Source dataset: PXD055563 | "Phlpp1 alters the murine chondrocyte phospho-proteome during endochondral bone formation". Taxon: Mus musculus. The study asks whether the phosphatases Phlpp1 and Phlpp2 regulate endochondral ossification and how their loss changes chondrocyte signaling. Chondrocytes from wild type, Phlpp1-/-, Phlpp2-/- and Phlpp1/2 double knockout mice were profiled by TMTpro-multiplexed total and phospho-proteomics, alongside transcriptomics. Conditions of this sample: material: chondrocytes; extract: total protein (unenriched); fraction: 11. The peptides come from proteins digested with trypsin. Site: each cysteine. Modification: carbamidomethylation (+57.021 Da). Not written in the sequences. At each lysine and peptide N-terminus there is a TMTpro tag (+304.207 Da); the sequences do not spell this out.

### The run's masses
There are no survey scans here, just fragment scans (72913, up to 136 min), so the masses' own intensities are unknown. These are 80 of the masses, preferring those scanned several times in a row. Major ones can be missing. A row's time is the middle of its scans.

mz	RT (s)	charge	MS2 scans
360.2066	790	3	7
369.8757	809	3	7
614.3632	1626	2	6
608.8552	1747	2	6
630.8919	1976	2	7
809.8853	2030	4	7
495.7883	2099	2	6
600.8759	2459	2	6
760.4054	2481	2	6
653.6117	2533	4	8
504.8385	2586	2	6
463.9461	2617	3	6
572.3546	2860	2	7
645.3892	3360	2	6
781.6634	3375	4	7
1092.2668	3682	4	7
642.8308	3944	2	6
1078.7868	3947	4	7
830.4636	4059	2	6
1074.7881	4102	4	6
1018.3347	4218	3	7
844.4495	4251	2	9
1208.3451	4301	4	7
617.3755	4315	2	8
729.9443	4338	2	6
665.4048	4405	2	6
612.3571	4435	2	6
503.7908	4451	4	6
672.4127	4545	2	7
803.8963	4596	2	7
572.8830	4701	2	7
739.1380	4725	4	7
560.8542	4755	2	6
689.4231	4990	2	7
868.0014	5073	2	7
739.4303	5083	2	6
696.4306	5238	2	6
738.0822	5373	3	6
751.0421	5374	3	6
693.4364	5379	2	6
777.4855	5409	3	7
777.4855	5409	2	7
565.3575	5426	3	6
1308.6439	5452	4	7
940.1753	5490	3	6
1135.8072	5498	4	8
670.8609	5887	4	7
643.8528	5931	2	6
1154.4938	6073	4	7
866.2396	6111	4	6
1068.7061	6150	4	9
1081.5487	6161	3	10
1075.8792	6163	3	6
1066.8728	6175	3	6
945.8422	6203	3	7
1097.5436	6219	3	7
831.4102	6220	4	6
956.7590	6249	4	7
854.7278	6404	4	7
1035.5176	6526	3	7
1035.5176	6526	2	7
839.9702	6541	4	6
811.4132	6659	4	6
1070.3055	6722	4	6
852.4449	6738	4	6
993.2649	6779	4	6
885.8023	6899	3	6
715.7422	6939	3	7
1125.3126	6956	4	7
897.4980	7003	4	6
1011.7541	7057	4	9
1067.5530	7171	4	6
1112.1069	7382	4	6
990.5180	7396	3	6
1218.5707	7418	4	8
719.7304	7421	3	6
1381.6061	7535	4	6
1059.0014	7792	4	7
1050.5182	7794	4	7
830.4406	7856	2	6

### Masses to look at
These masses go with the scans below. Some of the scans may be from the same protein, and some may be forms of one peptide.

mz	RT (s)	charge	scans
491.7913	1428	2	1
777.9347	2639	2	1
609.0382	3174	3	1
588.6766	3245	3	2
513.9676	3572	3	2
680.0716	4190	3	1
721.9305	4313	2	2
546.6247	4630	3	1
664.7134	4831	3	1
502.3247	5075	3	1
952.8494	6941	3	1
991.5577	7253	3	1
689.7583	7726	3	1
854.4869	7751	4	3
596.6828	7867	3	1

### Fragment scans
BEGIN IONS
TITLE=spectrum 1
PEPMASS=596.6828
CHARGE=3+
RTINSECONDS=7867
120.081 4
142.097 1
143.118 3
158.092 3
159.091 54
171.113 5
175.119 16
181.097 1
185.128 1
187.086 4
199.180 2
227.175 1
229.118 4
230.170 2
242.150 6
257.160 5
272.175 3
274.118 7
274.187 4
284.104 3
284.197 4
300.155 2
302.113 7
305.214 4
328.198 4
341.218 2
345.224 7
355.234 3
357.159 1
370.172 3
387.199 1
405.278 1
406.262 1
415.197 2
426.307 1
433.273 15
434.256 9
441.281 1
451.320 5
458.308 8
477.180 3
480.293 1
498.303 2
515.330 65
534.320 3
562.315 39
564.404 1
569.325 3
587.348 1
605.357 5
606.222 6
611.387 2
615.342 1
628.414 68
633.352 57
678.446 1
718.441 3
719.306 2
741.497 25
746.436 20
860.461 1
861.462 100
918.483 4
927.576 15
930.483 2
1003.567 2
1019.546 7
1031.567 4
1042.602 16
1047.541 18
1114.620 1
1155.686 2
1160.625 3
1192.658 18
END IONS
Putative peptide: QEAIDWLLGLAVR
How sure: 0.99
Other contenders: n/a
Fragment annotation: internal LG-28 143.118, y1-17 158.092, Imm-W 159.091, internal LG 171.113, y1 175.119, internal AI 185.128, internal LL-28 199.180, internal LL 227.175, internal ID 229.118, internal GLA 242.150, y2-17 257.160, internal DW-28 274.118, y2 274.187, internal LLG 284.197, internal AID 300.155, internal DW 302.113, tag ion 305.214, y3-17 328.198, internal GLAV 341.218, y3 345.224, internal LGLA 355.234, a1 405.278, internal IDW 415.197, b1 433.273, y4-17 441.281, y4 458.308, y5-17 498.303, y5 515.330, a2 534.320, b2 562.315, a3 605.357, y6-17 611.387, b3-18 615.342, y6 628.414, b3 633.352, a4 718.441, y7 741.497, b4 746.436, b5 861.462, y8 927.576, a6 1019.546, y9 1042.602, b6 1047.541, y10 1155.686, b7 1160.625

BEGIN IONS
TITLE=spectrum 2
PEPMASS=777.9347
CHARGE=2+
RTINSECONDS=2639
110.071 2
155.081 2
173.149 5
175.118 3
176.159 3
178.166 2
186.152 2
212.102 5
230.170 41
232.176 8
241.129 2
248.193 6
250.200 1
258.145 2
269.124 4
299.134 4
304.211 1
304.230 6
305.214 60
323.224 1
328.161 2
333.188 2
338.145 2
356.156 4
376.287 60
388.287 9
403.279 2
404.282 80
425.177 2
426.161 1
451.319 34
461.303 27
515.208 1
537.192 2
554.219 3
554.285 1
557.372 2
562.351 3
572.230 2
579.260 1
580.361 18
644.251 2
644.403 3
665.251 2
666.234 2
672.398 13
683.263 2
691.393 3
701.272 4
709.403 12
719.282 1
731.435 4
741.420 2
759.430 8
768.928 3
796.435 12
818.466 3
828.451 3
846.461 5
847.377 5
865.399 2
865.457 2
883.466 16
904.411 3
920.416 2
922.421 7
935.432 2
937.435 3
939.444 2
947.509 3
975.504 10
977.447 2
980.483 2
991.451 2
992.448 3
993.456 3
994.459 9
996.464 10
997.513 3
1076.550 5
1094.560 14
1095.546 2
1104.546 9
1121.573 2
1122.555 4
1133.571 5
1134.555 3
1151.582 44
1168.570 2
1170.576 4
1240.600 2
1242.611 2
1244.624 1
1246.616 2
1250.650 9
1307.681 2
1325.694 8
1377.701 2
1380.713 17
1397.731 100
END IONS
Putative peptide: VGPNSSEEK
How sure: 0.99
Other contenders: n/a
Fragment annotation: internal GP 155.081, internal PN 212.102, internal GPN 269.124, internal PNS 299.134, tag ion 305.214, internal GPNS 356.156, a1 376.287, b1 404.282, y1 451.319, b2 461.303, internal PNSSE 515.208, y2-18 562.351, y2 580.361, internal PNSSEE 644.251, a4 644.403, b4 672.398, y3-18 691.393, y3 709.403, a5 731.435, b5-18 741.420, b5 759.430, prec-18^2 768.928, y4 796.435, a6 818.466, b6-18 828.451, b6 846.461, y5-18 865.457, y5 883.466, a7 947.509, b7 975.504, y6-17 980.483, y6 997.513, y7-18 1076.550, y7 1094.560, b8 1104.546, y8-18 1133.571, y8-17 1134.555, y8 1151.582

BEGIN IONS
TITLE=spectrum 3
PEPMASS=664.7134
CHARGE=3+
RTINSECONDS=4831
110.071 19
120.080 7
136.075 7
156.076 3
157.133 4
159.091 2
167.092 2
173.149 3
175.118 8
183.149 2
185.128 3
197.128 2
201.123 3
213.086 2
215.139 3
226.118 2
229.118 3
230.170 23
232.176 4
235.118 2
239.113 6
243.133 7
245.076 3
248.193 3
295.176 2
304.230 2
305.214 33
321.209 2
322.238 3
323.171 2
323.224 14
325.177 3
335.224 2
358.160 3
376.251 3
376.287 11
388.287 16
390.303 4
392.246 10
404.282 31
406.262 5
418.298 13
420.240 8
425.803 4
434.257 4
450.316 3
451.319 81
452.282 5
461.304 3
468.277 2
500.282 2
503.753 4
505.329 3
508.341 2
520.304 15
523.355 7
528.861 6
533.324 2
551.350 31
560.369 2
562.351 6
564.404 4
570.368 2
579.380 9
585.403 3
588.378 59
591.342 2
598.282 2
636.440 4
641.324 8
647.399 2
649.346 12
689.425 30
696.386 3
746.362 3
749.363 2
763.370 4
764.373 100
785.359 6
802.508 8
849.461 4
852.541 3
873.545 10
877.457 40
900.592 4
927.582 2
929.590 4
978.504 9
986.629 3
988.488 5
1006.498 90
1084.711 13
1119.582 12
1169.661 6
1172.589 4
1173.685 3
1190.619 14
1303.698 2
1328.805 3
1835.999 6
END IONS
Putative peptide: SQEDLEIALTHK
How sure: 0.99
Other contenders: n/a
Fragment annotation: Imm-H 110.071, internal IA-28 157.133, internal IA 185.128, internal LT-18 197.128, internal DL-28 201.123, internal LT 215.139, internal DL 229.118, internal TH 239.113, internal LE 243.133, internal ED 245.076, tag ion 305.214, internal EDL 358.160, b1 392.246, y1 451.319, b2 520.304, y2-18 570.368, y2 588.378, b3 649.346, y3 689.425, b4-18 746.362, b4 764.373, y4 802.508, a5 849.461, y5 873.545, b5 877.457, a6 978.504, y6 986.629, b6-18 988.488, b6 1006.498, b7 1119.582, b8 1190.619, b9 1303.698

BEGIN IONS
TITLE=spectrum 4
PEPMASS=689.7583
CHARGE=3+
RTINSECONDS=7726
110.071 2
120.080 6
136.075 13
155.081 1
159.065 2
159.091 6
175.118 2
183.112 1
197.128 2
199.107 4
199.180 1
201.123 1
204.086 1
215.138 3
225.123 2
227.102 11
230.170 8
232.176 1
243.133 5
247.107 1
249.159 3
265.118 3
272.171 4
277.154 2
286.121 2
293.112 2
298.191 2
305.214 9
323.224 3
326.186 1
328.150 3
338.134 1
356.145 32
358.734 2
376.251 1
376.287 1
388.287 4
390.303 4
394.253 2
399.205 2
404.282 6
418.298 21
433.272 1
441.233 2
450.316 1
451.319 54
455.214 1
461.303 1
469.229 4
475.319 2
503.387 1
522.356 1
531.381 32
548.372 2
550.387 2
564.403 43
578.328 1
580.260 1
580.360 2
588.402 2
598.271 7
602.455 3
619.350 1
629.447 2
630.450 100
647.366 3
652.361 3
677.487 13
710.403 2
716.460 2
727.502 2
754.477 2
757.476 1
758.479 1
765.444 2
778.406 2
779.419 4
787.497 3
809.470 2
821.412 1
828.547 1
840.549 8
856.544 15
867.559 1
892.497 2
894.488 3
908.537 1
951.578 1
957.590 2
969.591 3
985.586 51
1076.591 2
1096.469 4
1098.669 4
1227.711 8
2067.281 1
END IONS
Putative peptide: IIVPEEIEYLLK
How sure: 0.99
Other contenders: n/a
Fragment annotation: Imm-Y 136.075, internal VP 197.128, internal PE-28 199.107, internal EI-28 215.138, internal EI-18 225.123, internal PE 227.102, internal EI 243.133, internal YL-28 249.159, internal EY-28 265.118, internal YL 277.154, internal EY 293.112, tag ion 305.214, internal PEE-18 338.134, internal PEE 356.145, a1 390.303, b1 418.298, y1 451.319, internal VPEE 455.214, internal PEEI 469.229, a2 503.387, b2 531.381, y2 564.403, internal PEEIE 598.271, a3 602.455, b3 630.450, y3 677.487, y9-18^2 710.403, b4 727.502, a5 828.547, y4 840.549, b5 856.544, y5-18 951.578, a6 957.590, y5 969.591, b6 985.586, b7 1098.669, b8 1227.711

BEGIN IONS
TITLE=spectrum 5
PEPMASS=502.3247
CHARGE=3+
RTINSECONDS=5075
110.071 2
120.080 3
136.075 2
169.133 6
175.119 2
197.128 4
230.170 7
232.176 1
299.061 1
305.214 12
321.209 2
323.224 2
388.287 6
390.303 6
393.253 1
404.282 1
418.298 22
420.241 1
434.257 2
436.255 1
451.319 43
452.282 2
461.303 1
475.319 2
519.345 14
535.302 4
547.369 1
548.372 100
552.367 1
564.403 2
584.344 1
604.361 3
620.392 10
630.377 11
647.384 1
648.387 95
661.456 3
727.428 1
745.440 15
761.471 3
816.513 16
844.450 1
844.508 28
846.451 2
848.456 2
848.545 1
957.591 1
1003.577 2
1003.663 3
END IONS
Putative peptide: LTEPVIPK
How sure: 0.99
Other contenders: n/a
Fragment annotation: internal PV-28 169.133, internal PV 197.128, tag ion 305.214, a1 390.303, b1 418.298, y1 451.319, b2 519.345, y2 548.372, a3 620.392, b3-18 630.377, b3 648.387, y3 661.456, b4-18 727.428, b4 745.440, a5 816.513, b5 844.508, b6 957.591

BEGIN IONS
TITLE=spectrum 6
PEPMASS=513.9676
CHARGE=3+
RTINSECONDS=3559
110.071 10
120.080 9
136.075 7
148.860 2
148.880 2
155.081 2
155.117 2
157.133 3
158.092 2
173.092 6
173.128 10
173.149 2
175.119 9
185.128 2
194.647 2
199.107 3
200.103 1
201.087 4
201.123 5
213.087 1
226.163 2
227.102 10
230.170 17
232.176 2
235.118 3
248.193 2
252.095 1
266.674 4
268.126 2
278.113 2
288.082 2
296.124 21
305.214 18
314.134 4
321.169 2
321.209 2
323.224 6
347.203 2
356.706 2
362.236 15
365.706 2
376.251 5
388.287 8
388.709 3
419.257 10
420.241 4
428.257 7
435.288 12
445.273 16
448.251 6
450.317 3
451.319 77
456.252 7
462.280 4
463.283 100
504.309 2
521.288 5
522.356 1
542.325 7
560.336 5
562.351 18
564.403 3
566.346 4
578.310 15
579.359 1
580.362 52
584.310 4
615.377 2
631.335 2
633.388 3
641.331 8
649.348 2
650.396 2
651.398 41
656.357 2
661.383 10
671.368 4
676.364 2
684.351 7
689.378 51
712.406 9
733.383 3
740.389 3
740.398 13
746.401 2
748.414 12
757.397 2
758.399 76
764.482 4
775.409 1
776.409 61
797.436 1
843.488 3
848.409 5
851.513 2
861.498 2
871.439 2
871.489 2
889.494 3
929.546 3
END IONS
Putative peptide: GTPESLAEK
How sure: 0.99
Other contenders: n/a
Fragment annotation: internal LA-28 157.133, internal AE-28 173.092, internal SL-28 173.128, internal LA 185.128, internal TP 199.107, internal AE 201.087, internal SL 201.123, y1^2 226.163, internal PE 227.102, internal PES-18 296.124, tag ion 305.214, internal PES 314.134, b1 362.236, a2 435.288, b2-18 445.273, y1 451.319, b2 463.283, b3-18 542.325, b3 560.336, y2-18 562.351, y2 580.362, y3-18 633.388, y3 651.398, a4 661.383, b4-18 671.368, b4 689.378, a5 748.414, b5-18 758.399, y4 764.482, b5 776.409, y5 851.513, a6 861.498, b6-18 871.489, b6 889.494

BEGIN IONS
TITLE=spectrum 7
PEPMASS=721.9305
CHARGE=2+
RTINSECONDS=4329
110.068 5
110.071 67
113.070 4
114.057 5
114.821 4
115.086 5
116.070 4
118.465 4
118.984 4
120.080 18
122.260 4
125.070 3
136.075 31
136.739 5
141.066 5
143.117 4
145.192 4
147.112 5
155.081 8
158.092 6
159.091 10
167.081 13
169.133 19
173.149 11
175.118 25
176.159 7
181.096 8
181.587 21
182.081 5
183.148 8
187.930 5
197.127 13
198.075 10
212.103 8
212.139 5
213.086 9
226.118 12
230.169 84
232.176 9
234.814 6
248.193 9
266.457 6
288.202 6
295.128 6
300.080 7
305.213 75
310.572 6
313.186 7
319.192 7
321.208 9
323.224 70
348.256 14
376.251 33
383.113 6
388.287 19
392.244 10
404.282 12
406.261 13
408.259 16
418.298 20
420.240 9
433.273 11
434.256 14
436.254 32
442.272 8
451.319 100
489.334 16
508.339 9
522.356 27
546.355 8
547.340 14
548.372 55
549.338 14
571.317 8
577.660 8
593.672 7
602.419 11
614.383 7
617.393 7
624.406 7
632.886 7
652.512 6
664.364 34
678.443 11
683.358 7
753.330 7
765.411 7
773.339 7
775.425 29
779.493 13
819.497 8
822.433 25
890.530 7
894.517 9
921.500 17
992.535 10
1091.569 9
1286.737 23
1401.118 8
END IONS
Putative peptide: MLDTGVAK
How sure: 0.99
Other contenders: n/a
Fragment annotation: tag ion 305.213, a1 408.259, b1 436.254, y1 451.319, y2 522.356, b2 549.338, b3 664.364, y4 678.443, b4 765.411, y5 779.493, b5 822.433, y6 894.517, b6 921.500, b7 992.535

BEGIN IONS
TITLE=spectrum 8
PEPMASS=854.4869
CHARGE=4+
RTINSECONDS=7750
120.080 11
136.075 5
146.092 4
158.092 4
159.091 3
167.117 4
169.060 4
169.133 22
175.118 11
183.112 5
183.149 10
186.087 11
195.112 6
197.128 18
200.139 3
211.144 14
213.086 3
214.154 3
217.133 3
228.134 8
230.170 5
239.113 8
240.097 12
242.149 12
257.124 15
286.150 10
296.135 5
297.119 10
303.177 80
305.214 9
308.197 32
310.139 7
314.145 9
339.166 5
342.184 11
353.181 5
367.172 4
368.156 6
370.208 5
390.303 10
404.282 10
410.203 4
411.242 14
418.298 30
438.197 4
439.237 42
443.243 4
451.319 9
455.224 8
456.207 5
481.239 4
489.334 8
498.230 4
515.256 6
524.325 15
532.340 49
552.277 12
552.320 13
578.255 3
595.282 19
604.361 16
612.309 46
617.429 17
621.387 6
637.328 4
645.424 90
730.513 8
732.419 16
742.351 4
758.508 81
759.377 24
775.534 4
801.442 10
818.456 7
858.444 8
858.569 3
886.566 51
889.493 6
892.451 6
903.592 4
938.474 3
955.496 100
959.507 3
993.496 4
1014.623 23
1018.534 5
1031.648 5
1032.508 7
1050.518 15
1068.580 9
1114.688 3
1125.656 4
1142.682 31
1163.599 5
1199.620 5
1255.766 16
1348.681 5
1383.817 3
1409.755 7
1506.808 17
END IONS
Putative peptide: INLLQQQIQVQGQLPPLMIPVFPPDQR
How sure: 0.99
Other contenders: n/a
Fragment annotation: Imm-F 120.080, y1-17 158.092, internal PP-28 167.117, internal PV-28 169.133, y1 175.118, internal LP-28 183.149, internal QG 186.087, internal PP 195.112, internal PV 197.128, internal NL-28 200.139, internal LP 211.144, internal PD 213.086, internal LQ-28 214.154, internal NL 228.134, internal LQ 242.149, internal QQ 257.124, y2-17 286.150, y2 303.177, tag ion 305.214, internal LPP 308.197, internal PPD 310.139, internal QGQ 314.145, internal PLM 342.184, internal LQQ 370.208, a1 390.303, b1 418.298, internal PPDQ 438.197, internal PPLM 439.237, y4-17 498.230, y4 515.256, b2 532.340, internal PPLMI 552.320, y5-17 595.282, y5 612.309, a3 617.429, b3 645.424, a4 730.513, y6-17 742.351, b4 758.508, y6 759.377, y14-18^2 801.442, y7 858.444, a5 858.569, b5 886.566, y8-17 938.474, y8 955.496, b6 1014.623, y9 1068.580, a7 1114.688, b7-17 1125.656, b7 1142.682, y10 1199.620, b8 1255.766, b9 1383.817, y12 1409.755, y13 1506.808

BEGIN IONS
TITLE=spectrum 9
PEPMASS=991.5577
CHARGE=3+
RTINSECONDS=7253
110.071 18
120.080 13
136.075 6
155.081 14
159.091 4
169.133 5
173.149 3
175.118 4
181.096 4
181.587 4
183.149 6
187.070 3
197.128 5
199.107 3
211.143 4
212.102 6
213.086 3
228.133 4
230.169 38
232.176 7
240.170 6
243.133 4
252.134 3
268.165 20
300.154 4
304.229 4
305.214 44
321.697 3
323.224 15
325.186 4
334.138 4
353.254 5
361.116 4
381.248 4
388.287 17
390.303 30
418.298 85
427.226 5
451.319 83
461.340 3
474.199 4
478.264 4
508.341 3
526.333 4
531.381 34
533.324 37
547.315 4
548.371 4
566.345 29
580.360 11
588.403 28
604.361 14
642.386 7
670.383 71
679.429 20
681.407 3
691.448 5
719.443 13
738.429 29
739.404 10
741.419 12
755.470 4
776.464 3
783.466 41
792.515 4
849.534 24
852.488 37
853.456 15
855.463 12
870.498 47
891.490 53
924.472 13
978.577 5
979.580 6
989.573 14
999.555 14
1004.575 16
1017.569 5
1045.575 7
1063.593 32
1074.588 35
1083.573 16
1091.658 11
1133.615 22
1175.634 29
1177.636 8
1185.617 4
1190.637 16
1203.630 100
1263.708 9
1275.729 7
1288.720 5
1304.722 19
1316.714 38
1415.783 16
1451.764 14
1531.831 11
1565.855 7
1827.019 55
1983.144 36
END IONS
Putative peptide: IDHLSFGELVPGIINPLDGTEK
How sure: 0.99
Other contenders: n/a
Fragment annotation: Imm-H 110.071, Imm-F 120.080, internal PG 155.081, internal VP-28 169.133, internal PL-28 183.149, internal GE 187.070, internal VP 197.128, internal PL 211.143, internal NP 212.102, internal IN 228.133, internal EL 243.133, internal PGI 268.165, internal GEL 300.154, tag ion 305.214, internal INP 325.186, internal FGE 334.138, internal PGII 381.248, a1 390.303, b1 418.298, y1 451.319, b2 533.324, y2 580.360, a3 642.386, b3 670.383, y3 681.407, y4 738.429, a4 755.470, b4 783.466, b5-18 852.488, y5 853.456, b5 870.498, a6 989.573, b6-18 999.555, b6 1017.569, y7-18 1045.575, y7 1063.593, b7 1074.588, a8 1175.634, y8 1177.636, b8-18 1185.617, b8 1203.630, a9 1288.720, b9 1316.714, b10 1415.783

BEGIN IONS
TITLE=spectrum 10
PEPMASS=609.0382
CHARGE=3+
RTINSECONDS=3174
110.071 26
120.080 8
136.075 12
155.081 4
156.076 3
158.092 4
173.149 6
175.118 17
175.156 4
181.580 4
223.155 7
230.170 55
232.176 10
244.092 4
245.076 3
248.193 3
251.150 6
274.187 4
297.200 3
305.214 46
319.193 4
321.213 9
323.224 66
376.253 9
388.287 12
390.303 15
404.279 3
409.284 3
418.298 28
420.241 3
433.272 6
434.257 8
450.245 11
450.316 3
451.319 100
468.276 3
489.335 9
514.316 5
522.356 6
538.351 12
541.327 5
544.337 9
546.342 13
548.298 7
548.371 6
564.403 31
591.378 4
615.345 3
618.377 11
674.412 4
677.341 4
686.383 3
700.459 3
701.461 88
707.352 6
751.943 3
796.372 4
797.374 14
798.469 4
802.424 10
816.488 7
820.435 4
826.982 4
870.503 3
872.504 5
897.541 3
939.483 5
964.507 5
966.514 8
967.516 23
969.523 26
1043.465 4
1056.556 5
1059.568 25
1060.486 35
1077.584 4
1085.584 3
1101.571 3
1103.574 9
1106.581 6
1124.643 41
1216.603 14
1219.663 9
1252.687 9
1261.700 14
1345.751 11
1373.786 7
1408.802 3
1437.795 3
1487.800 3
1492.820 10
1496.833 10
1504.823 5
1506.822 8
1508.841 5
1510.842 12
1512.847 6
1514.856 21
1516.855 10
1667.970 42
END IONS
Putative peptide: unidentified

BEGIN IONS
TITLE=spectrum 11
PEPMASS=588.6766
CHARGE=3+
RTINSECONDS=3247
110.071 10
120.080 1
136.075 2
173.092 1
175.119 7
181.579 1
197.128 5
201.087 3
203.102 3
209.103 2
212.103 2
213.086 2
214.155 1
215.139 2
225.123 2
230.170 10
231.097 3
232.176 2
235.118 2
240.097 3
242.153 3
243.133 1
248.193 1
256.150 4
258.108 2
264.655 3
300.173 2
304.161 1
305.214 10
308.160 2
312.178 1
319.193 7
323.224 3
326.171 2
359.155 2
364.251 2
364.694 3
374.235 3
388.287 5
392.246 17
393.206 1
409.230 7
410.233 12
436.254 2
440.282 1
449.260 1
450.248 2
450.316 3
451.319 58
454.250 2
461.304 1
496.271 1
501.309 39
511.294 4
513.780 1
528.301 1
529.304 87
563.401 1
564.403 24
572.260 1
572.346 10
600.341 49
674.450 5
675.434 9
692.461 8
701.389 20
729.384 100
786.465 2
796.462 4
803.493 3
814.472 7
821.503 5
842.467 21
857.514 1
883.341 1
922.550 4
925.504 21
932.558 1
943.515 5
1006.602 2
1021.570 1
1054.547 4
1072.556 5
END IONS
Putative peptide: SHAELTEQIK
How sure: 0.99
Other contenders: n/a
Fragment annotation: Imm-H 110.071, internal AE-28 173.092, internal LT-18 197.128, internal AE 201.087, internal TE-28 203.102, internal HA 209.103, internal TE-18 213.086, internal LT 215.139, internal EL-18 225.123, internal TE 231.097, internal EQ-18 240.097, internal EL 243.133, b2-18^2 256.150, internal EQ 258.108, tag ion 305.214, internal TEQ 359.155, a1 364.251, b1 392.246, y1 451.319, a2 501.309, b2-18 511.294, b2 529.304, y2 564.403, a3 572.346, b3 600.341, y3-18 674.450, y3-17 675.434, y3 692.461, a4 701.389, b4 729.384, y4-18 803.493, a5 814.472, y4 821.503, b5 842.467, y5 922.550, b6-18 925.504, b6 943.515, b7-18 1054.547, b7 1072.556

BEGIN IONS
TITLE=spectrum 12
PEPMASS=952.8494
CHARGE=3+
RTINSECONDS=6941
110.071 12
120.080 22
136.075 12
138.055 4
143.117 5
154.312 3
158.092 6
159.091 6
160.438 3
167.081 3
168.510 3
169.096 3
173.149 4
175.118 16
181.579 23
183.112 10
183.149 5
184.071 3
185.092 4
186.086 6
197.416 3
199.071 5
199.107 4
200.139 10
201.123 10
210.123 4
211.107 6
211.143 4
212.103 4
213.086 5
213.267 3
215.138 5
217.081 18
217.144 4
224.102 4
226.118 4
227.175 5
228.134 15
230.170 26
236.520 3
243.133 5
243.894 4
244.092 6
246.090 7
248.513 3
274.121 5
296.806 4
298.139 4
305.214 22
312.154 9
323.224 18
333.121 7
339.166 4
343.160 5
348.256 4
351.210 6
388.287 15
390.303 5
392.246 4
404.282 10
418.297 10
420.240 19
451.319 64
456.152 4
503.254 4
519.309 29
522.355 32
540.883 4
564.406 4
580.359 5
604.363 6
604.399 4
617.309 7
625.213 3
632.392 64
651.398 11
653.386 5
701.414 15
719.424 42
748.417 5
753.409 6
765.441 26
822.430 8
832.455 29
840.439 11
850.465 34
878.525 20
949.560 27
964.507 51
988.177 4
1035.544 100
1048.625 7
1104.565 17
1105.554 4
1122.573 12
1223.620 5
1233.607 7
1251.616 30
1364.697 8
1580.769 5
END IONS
Putative peptide: DVISMNASELSEVQVALNEAK with an M+1 precursor
How sure: 0.99
Other contenders: n/a
Fragment annotation: internal NA-28 158.092, internal IS-18 183.112, internal NA 186.086, internal SE-18 199.071, internal VQ-28 200.139, internal IS 201.123, internal EL-28 215.138, internal SE 217.081, internal VQ 228.134, internal EL 243.133, internal NE 244.092, internal MN 246.090, tag ion 305.214, internal SMN 333.121, a1 392.246, b1 420.240, y1 451.319, b2 519.309, y2 522.355, a3 604.399, b3 632.392, y3 651.398, b4-18 701.414, b4 719.424, y4-17 748.417, y4 765.441, b5-18 832.455, b5 850.465, y5 878.525, y6 949.560, b6 964.507, b7 1035.544, y7 1048.625, b8-18 1104.565, b8-17 1105.554, b8 1122.573, a9 1223.620, b9-18 1233.607, b9 1251.616, b10 1364.697, b12 1580.769

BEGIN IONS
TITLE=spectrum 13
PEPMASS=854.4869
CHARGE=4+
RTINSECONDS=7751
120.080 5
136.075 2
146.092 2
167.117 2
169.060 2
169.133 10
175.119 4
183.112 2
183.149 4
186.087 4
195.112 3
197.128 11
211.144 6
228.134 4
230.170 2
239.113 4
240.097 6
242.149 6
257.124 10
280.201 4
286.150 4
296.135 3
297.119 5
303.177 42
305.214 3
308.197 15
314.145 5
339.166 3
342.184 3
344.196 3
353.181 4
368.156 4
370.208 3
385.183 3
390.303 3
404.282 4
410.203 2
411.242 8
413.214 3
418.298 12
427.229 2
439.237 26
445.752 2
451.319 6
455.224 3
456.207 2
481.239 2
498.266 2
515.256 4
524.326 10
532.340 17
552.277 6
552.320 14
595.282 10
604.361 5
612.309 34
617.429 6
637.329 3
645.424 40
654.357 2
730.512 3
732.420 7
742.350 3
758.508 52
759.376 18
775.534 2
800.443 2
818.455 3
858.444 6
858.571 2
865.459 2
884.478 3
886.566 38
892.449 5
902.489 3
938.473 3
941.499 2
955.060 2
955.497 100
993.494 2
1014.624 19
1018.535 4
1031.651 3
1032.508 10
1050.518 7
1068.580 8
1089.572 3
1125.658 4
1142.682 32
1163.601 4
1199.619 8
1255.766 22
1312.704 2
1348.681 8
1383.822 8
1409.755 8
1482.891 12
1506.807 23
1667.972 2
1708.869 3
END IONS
The same precursor as scan 8 and at about the same time. Shared peaks include that scan's y5, y6, y7, y8, y9, y10, y12 and y13.
Putative peptide: INLLQQQIQVQGQLPPLMIPVFPPDQR
How sure: 0.99
Other contenders: n/a
Fragment annotation: Imm-F 120.080, internal PP-28 167.117, internal PV-28 169.133, y1 175.119, internal LP-28 183.149, internal QG 186.087, internal PP 195.112, internal PV 197.128, internal LP 211.144, internal NL 228.134, internal LQ 242.149, internal QQ 257.124, y2-17 286.150, y2 303.177, tag ion 305.214, internal LPP 308.197, internal QGQ 314.145, internal PLM 342.184, internal PVF 344.196, internal LQQ 370.208, internal QQQ 385.183, a1 390.303, internal QVQG 413.214, b1 418.298, internal QGQL 427.229, internal PPLM 439.237, internal LQQQ 498.266, y4 515.256, b2 532.340, internal PPLMI 552.320, y5-17 595.282, y5 612.309, a3 617.429, b3 645.424, a4 730.512, y6-17 742.350, b4 758.508, y6 759.376, y7 858.444, a5 858.571, b5 886.566, y8-17 938.473, y8 955.497, b6 1014.624, y9 1068.580, b7-17 1125.658, b7 1142.682, y10 1199.619, b8 1255.766, y11 1312.704, b9 1383.822, y12 1409.755, b10 1482.891, y13 1506.807, b12 1667.972

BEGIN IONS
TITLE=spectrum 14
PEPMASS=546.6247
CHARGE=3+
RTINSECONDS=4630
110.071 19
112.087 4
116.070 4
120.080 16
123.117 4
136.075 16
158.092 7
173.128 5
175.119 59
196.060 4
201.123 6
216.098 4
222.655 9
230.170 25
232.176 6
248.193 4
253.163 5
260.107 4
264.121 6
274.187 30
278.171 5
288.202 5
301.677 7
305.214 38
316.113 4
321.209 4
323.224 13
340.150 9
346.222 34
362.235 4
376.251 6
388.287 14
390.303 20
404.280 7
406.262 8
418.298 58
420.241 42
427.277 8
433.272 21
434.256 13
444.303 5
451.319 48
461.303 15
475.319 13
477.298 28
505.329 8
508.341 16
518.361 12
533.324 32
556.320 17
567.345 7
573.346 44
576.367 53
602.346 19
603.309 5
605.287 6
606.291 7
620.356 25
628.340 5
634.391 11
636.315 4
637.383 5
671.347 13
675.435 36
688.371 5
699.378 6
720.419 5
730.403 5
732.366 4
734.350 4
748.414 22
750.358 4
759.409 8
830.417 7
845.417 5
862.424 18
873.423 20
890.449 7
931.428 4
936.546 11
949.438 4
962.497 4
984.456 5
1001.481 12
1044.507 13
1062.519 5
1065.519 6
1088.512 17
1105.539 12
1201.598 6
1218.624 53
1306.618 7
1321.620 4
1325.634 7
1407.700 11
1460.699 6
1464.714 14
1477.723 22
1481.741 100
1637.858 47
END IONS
Putative peptide: DLSQMADELRR
How sure: 0.99
Other contenders: n/a
Fragment annotation: Imm-R-17 112.087, y1-17 158.092, y1 175.119, y3^2 222.655, y4-18^2 278.171, tag ion 305.214, internal ADE 316.113, b1 420.241, y3-17 427.277, y3 444.303, a2 505.329, b2 533.324, y4-17 556.320, y4 573.346, b3-18 602.346, b3 620.356, y5-17 671.347, y5 688.371, a4 720.419, b4-18 730.403, b4 748.414, y6 759.409, b5-17 862.424, y7-17 873.423, y7 890.449, y8-17 1001.481, b7 1065.519, y9-17 1088.512, y9 1105.539, y10-17 1201.598, y10 1218.624, prec 1637.858

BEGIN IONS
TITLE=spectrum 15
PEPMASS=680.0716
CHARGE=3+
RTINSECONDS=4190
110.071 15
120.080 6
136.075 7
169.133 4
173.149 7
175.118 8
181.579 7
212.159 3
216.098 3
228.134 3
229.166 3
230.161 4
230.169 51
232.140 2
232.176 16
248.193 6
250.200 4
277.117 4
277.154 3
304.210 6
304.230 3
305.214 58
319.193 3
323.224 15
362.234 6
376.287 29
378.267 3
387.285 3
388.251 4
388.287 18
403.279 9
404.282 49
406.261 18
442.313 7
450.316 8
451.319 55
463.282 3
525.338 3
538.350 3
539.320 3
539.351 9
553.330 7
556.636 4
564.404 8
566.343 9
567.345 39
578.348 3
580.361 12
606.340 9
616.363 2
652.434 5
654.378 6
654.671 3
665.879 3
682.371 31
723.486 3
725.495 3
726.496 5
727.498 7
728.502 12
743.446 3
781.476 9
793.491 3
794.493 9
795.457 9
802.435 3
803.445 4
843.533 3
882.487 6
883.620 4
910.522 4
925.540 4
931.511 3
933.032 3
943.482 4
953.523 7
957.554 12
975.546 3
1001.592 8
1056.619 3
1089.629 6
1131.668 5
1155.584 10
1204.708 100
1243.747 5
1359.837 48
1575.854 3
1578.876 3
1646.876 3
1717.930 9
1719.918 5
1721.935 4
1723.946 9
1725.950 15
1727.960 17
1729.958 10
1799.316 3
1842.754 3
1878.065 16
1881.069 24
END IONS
Putative peptide: TFEISASDKK
How sure: 0.99
Other contenders: n/a
Fragment annotation: Imm-F 120.080, tag ion 305.214, a1 378.267, b1 406.261, y2^2 442.313, y1 451.319, a2 525.338, b2 553.330, a3 654.378, b3 682.371, y8^2 743.446, b4 795.457, b5 882.487, y2 883.620, b6 953.523, b8 1155.584, y6 1243.747

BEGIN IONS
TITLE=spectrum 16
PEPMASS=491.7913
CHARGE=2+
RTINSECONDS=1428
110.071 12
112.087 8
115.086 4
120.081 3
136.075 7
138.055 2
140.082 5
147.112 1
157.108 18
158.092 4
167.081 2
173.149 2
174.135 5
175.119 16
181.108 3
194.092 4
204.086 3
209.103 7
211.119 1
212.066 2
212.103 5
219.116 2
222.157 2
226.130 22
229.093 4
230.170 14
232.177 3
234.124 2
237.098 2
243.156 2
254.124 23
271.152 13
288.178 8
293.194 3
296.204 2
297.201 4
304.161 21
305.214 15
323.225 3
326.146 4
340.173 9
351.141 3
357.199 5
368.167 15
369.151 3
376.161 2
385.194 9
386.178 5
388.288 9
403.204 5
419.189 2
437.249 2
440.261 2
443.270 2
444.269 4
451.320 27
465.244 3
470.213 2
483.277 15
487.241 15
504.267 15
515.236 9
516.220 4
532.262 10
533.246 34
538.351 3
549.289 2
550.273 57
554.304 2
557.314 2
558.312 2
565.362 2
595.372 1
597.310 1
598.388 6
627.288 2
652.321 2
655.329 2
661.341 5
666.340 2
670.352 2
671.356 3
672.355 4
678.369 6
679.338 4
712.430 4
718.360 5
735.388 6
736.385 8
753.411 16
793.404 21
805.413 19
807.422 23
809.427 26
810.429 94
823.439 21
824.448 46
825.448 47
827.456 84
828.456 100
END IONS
Putative peptide: no peptide assigned

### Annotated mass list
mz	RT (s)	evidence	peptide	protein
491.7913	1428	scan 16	no label	-
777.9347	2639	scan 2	VGPNSSEEK	Fmr1
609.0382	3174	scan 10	no label	-
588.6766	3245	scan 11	SHAELTEQIK	a variant or close relative of Mia3
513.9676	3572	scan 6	GTPESLAEK	Sox5 (or a close relative)
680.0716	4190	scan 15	TFEISASDKK	Swap70
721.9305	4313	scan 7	MLDTGVAK	Mia3
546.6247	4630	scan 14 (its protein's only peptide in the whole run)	DLSQMADELRR	Naa12 (rests on one peptide)
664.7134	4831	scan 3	SQEDLEIALTHK	Mia3
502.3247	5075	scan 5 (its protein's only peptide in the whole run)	LTEPVIPK	Acp2 (rests on one peptide)
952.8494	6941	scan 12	DVISMNASELSEVQVALNEAK with an M+1 precursor	Mia3
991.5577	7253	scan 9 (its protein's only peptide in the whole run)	IDHLSFGELVPGIINPLDGTEK	Ergic2 (rests on one peptide)
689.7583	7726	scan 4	IIVPEEIEYLLK	Swap70
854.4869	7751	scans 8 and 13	INLLQQQIQVQGQLPPLMIPVFPPDQR	Sox5
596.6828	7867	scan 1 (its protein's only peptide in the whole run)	QEAIDWLLGLAVR	RTRAF (rests on one peptide)

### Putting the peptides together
- Scans 3, 7, 11 and 12: 4 peptides of Transport and Golgi organization protein 1 homolog (Mia3, Q8BI84) or of its close relatives.
- Scans 4 and 15: 2 peptides of Switch-associated protein 70 (Swap70, Q6A028). These scans cover residues 133-144 and 283-292 of its 585 residues.
- Scans 6, 8 and 13: 2 peptides of Transcription factor SOX-5 (Sox5, P35710). These scans cover residues 190-198 and 262-288 of its 763 residues. 1 of the peptides could also come from a close relative.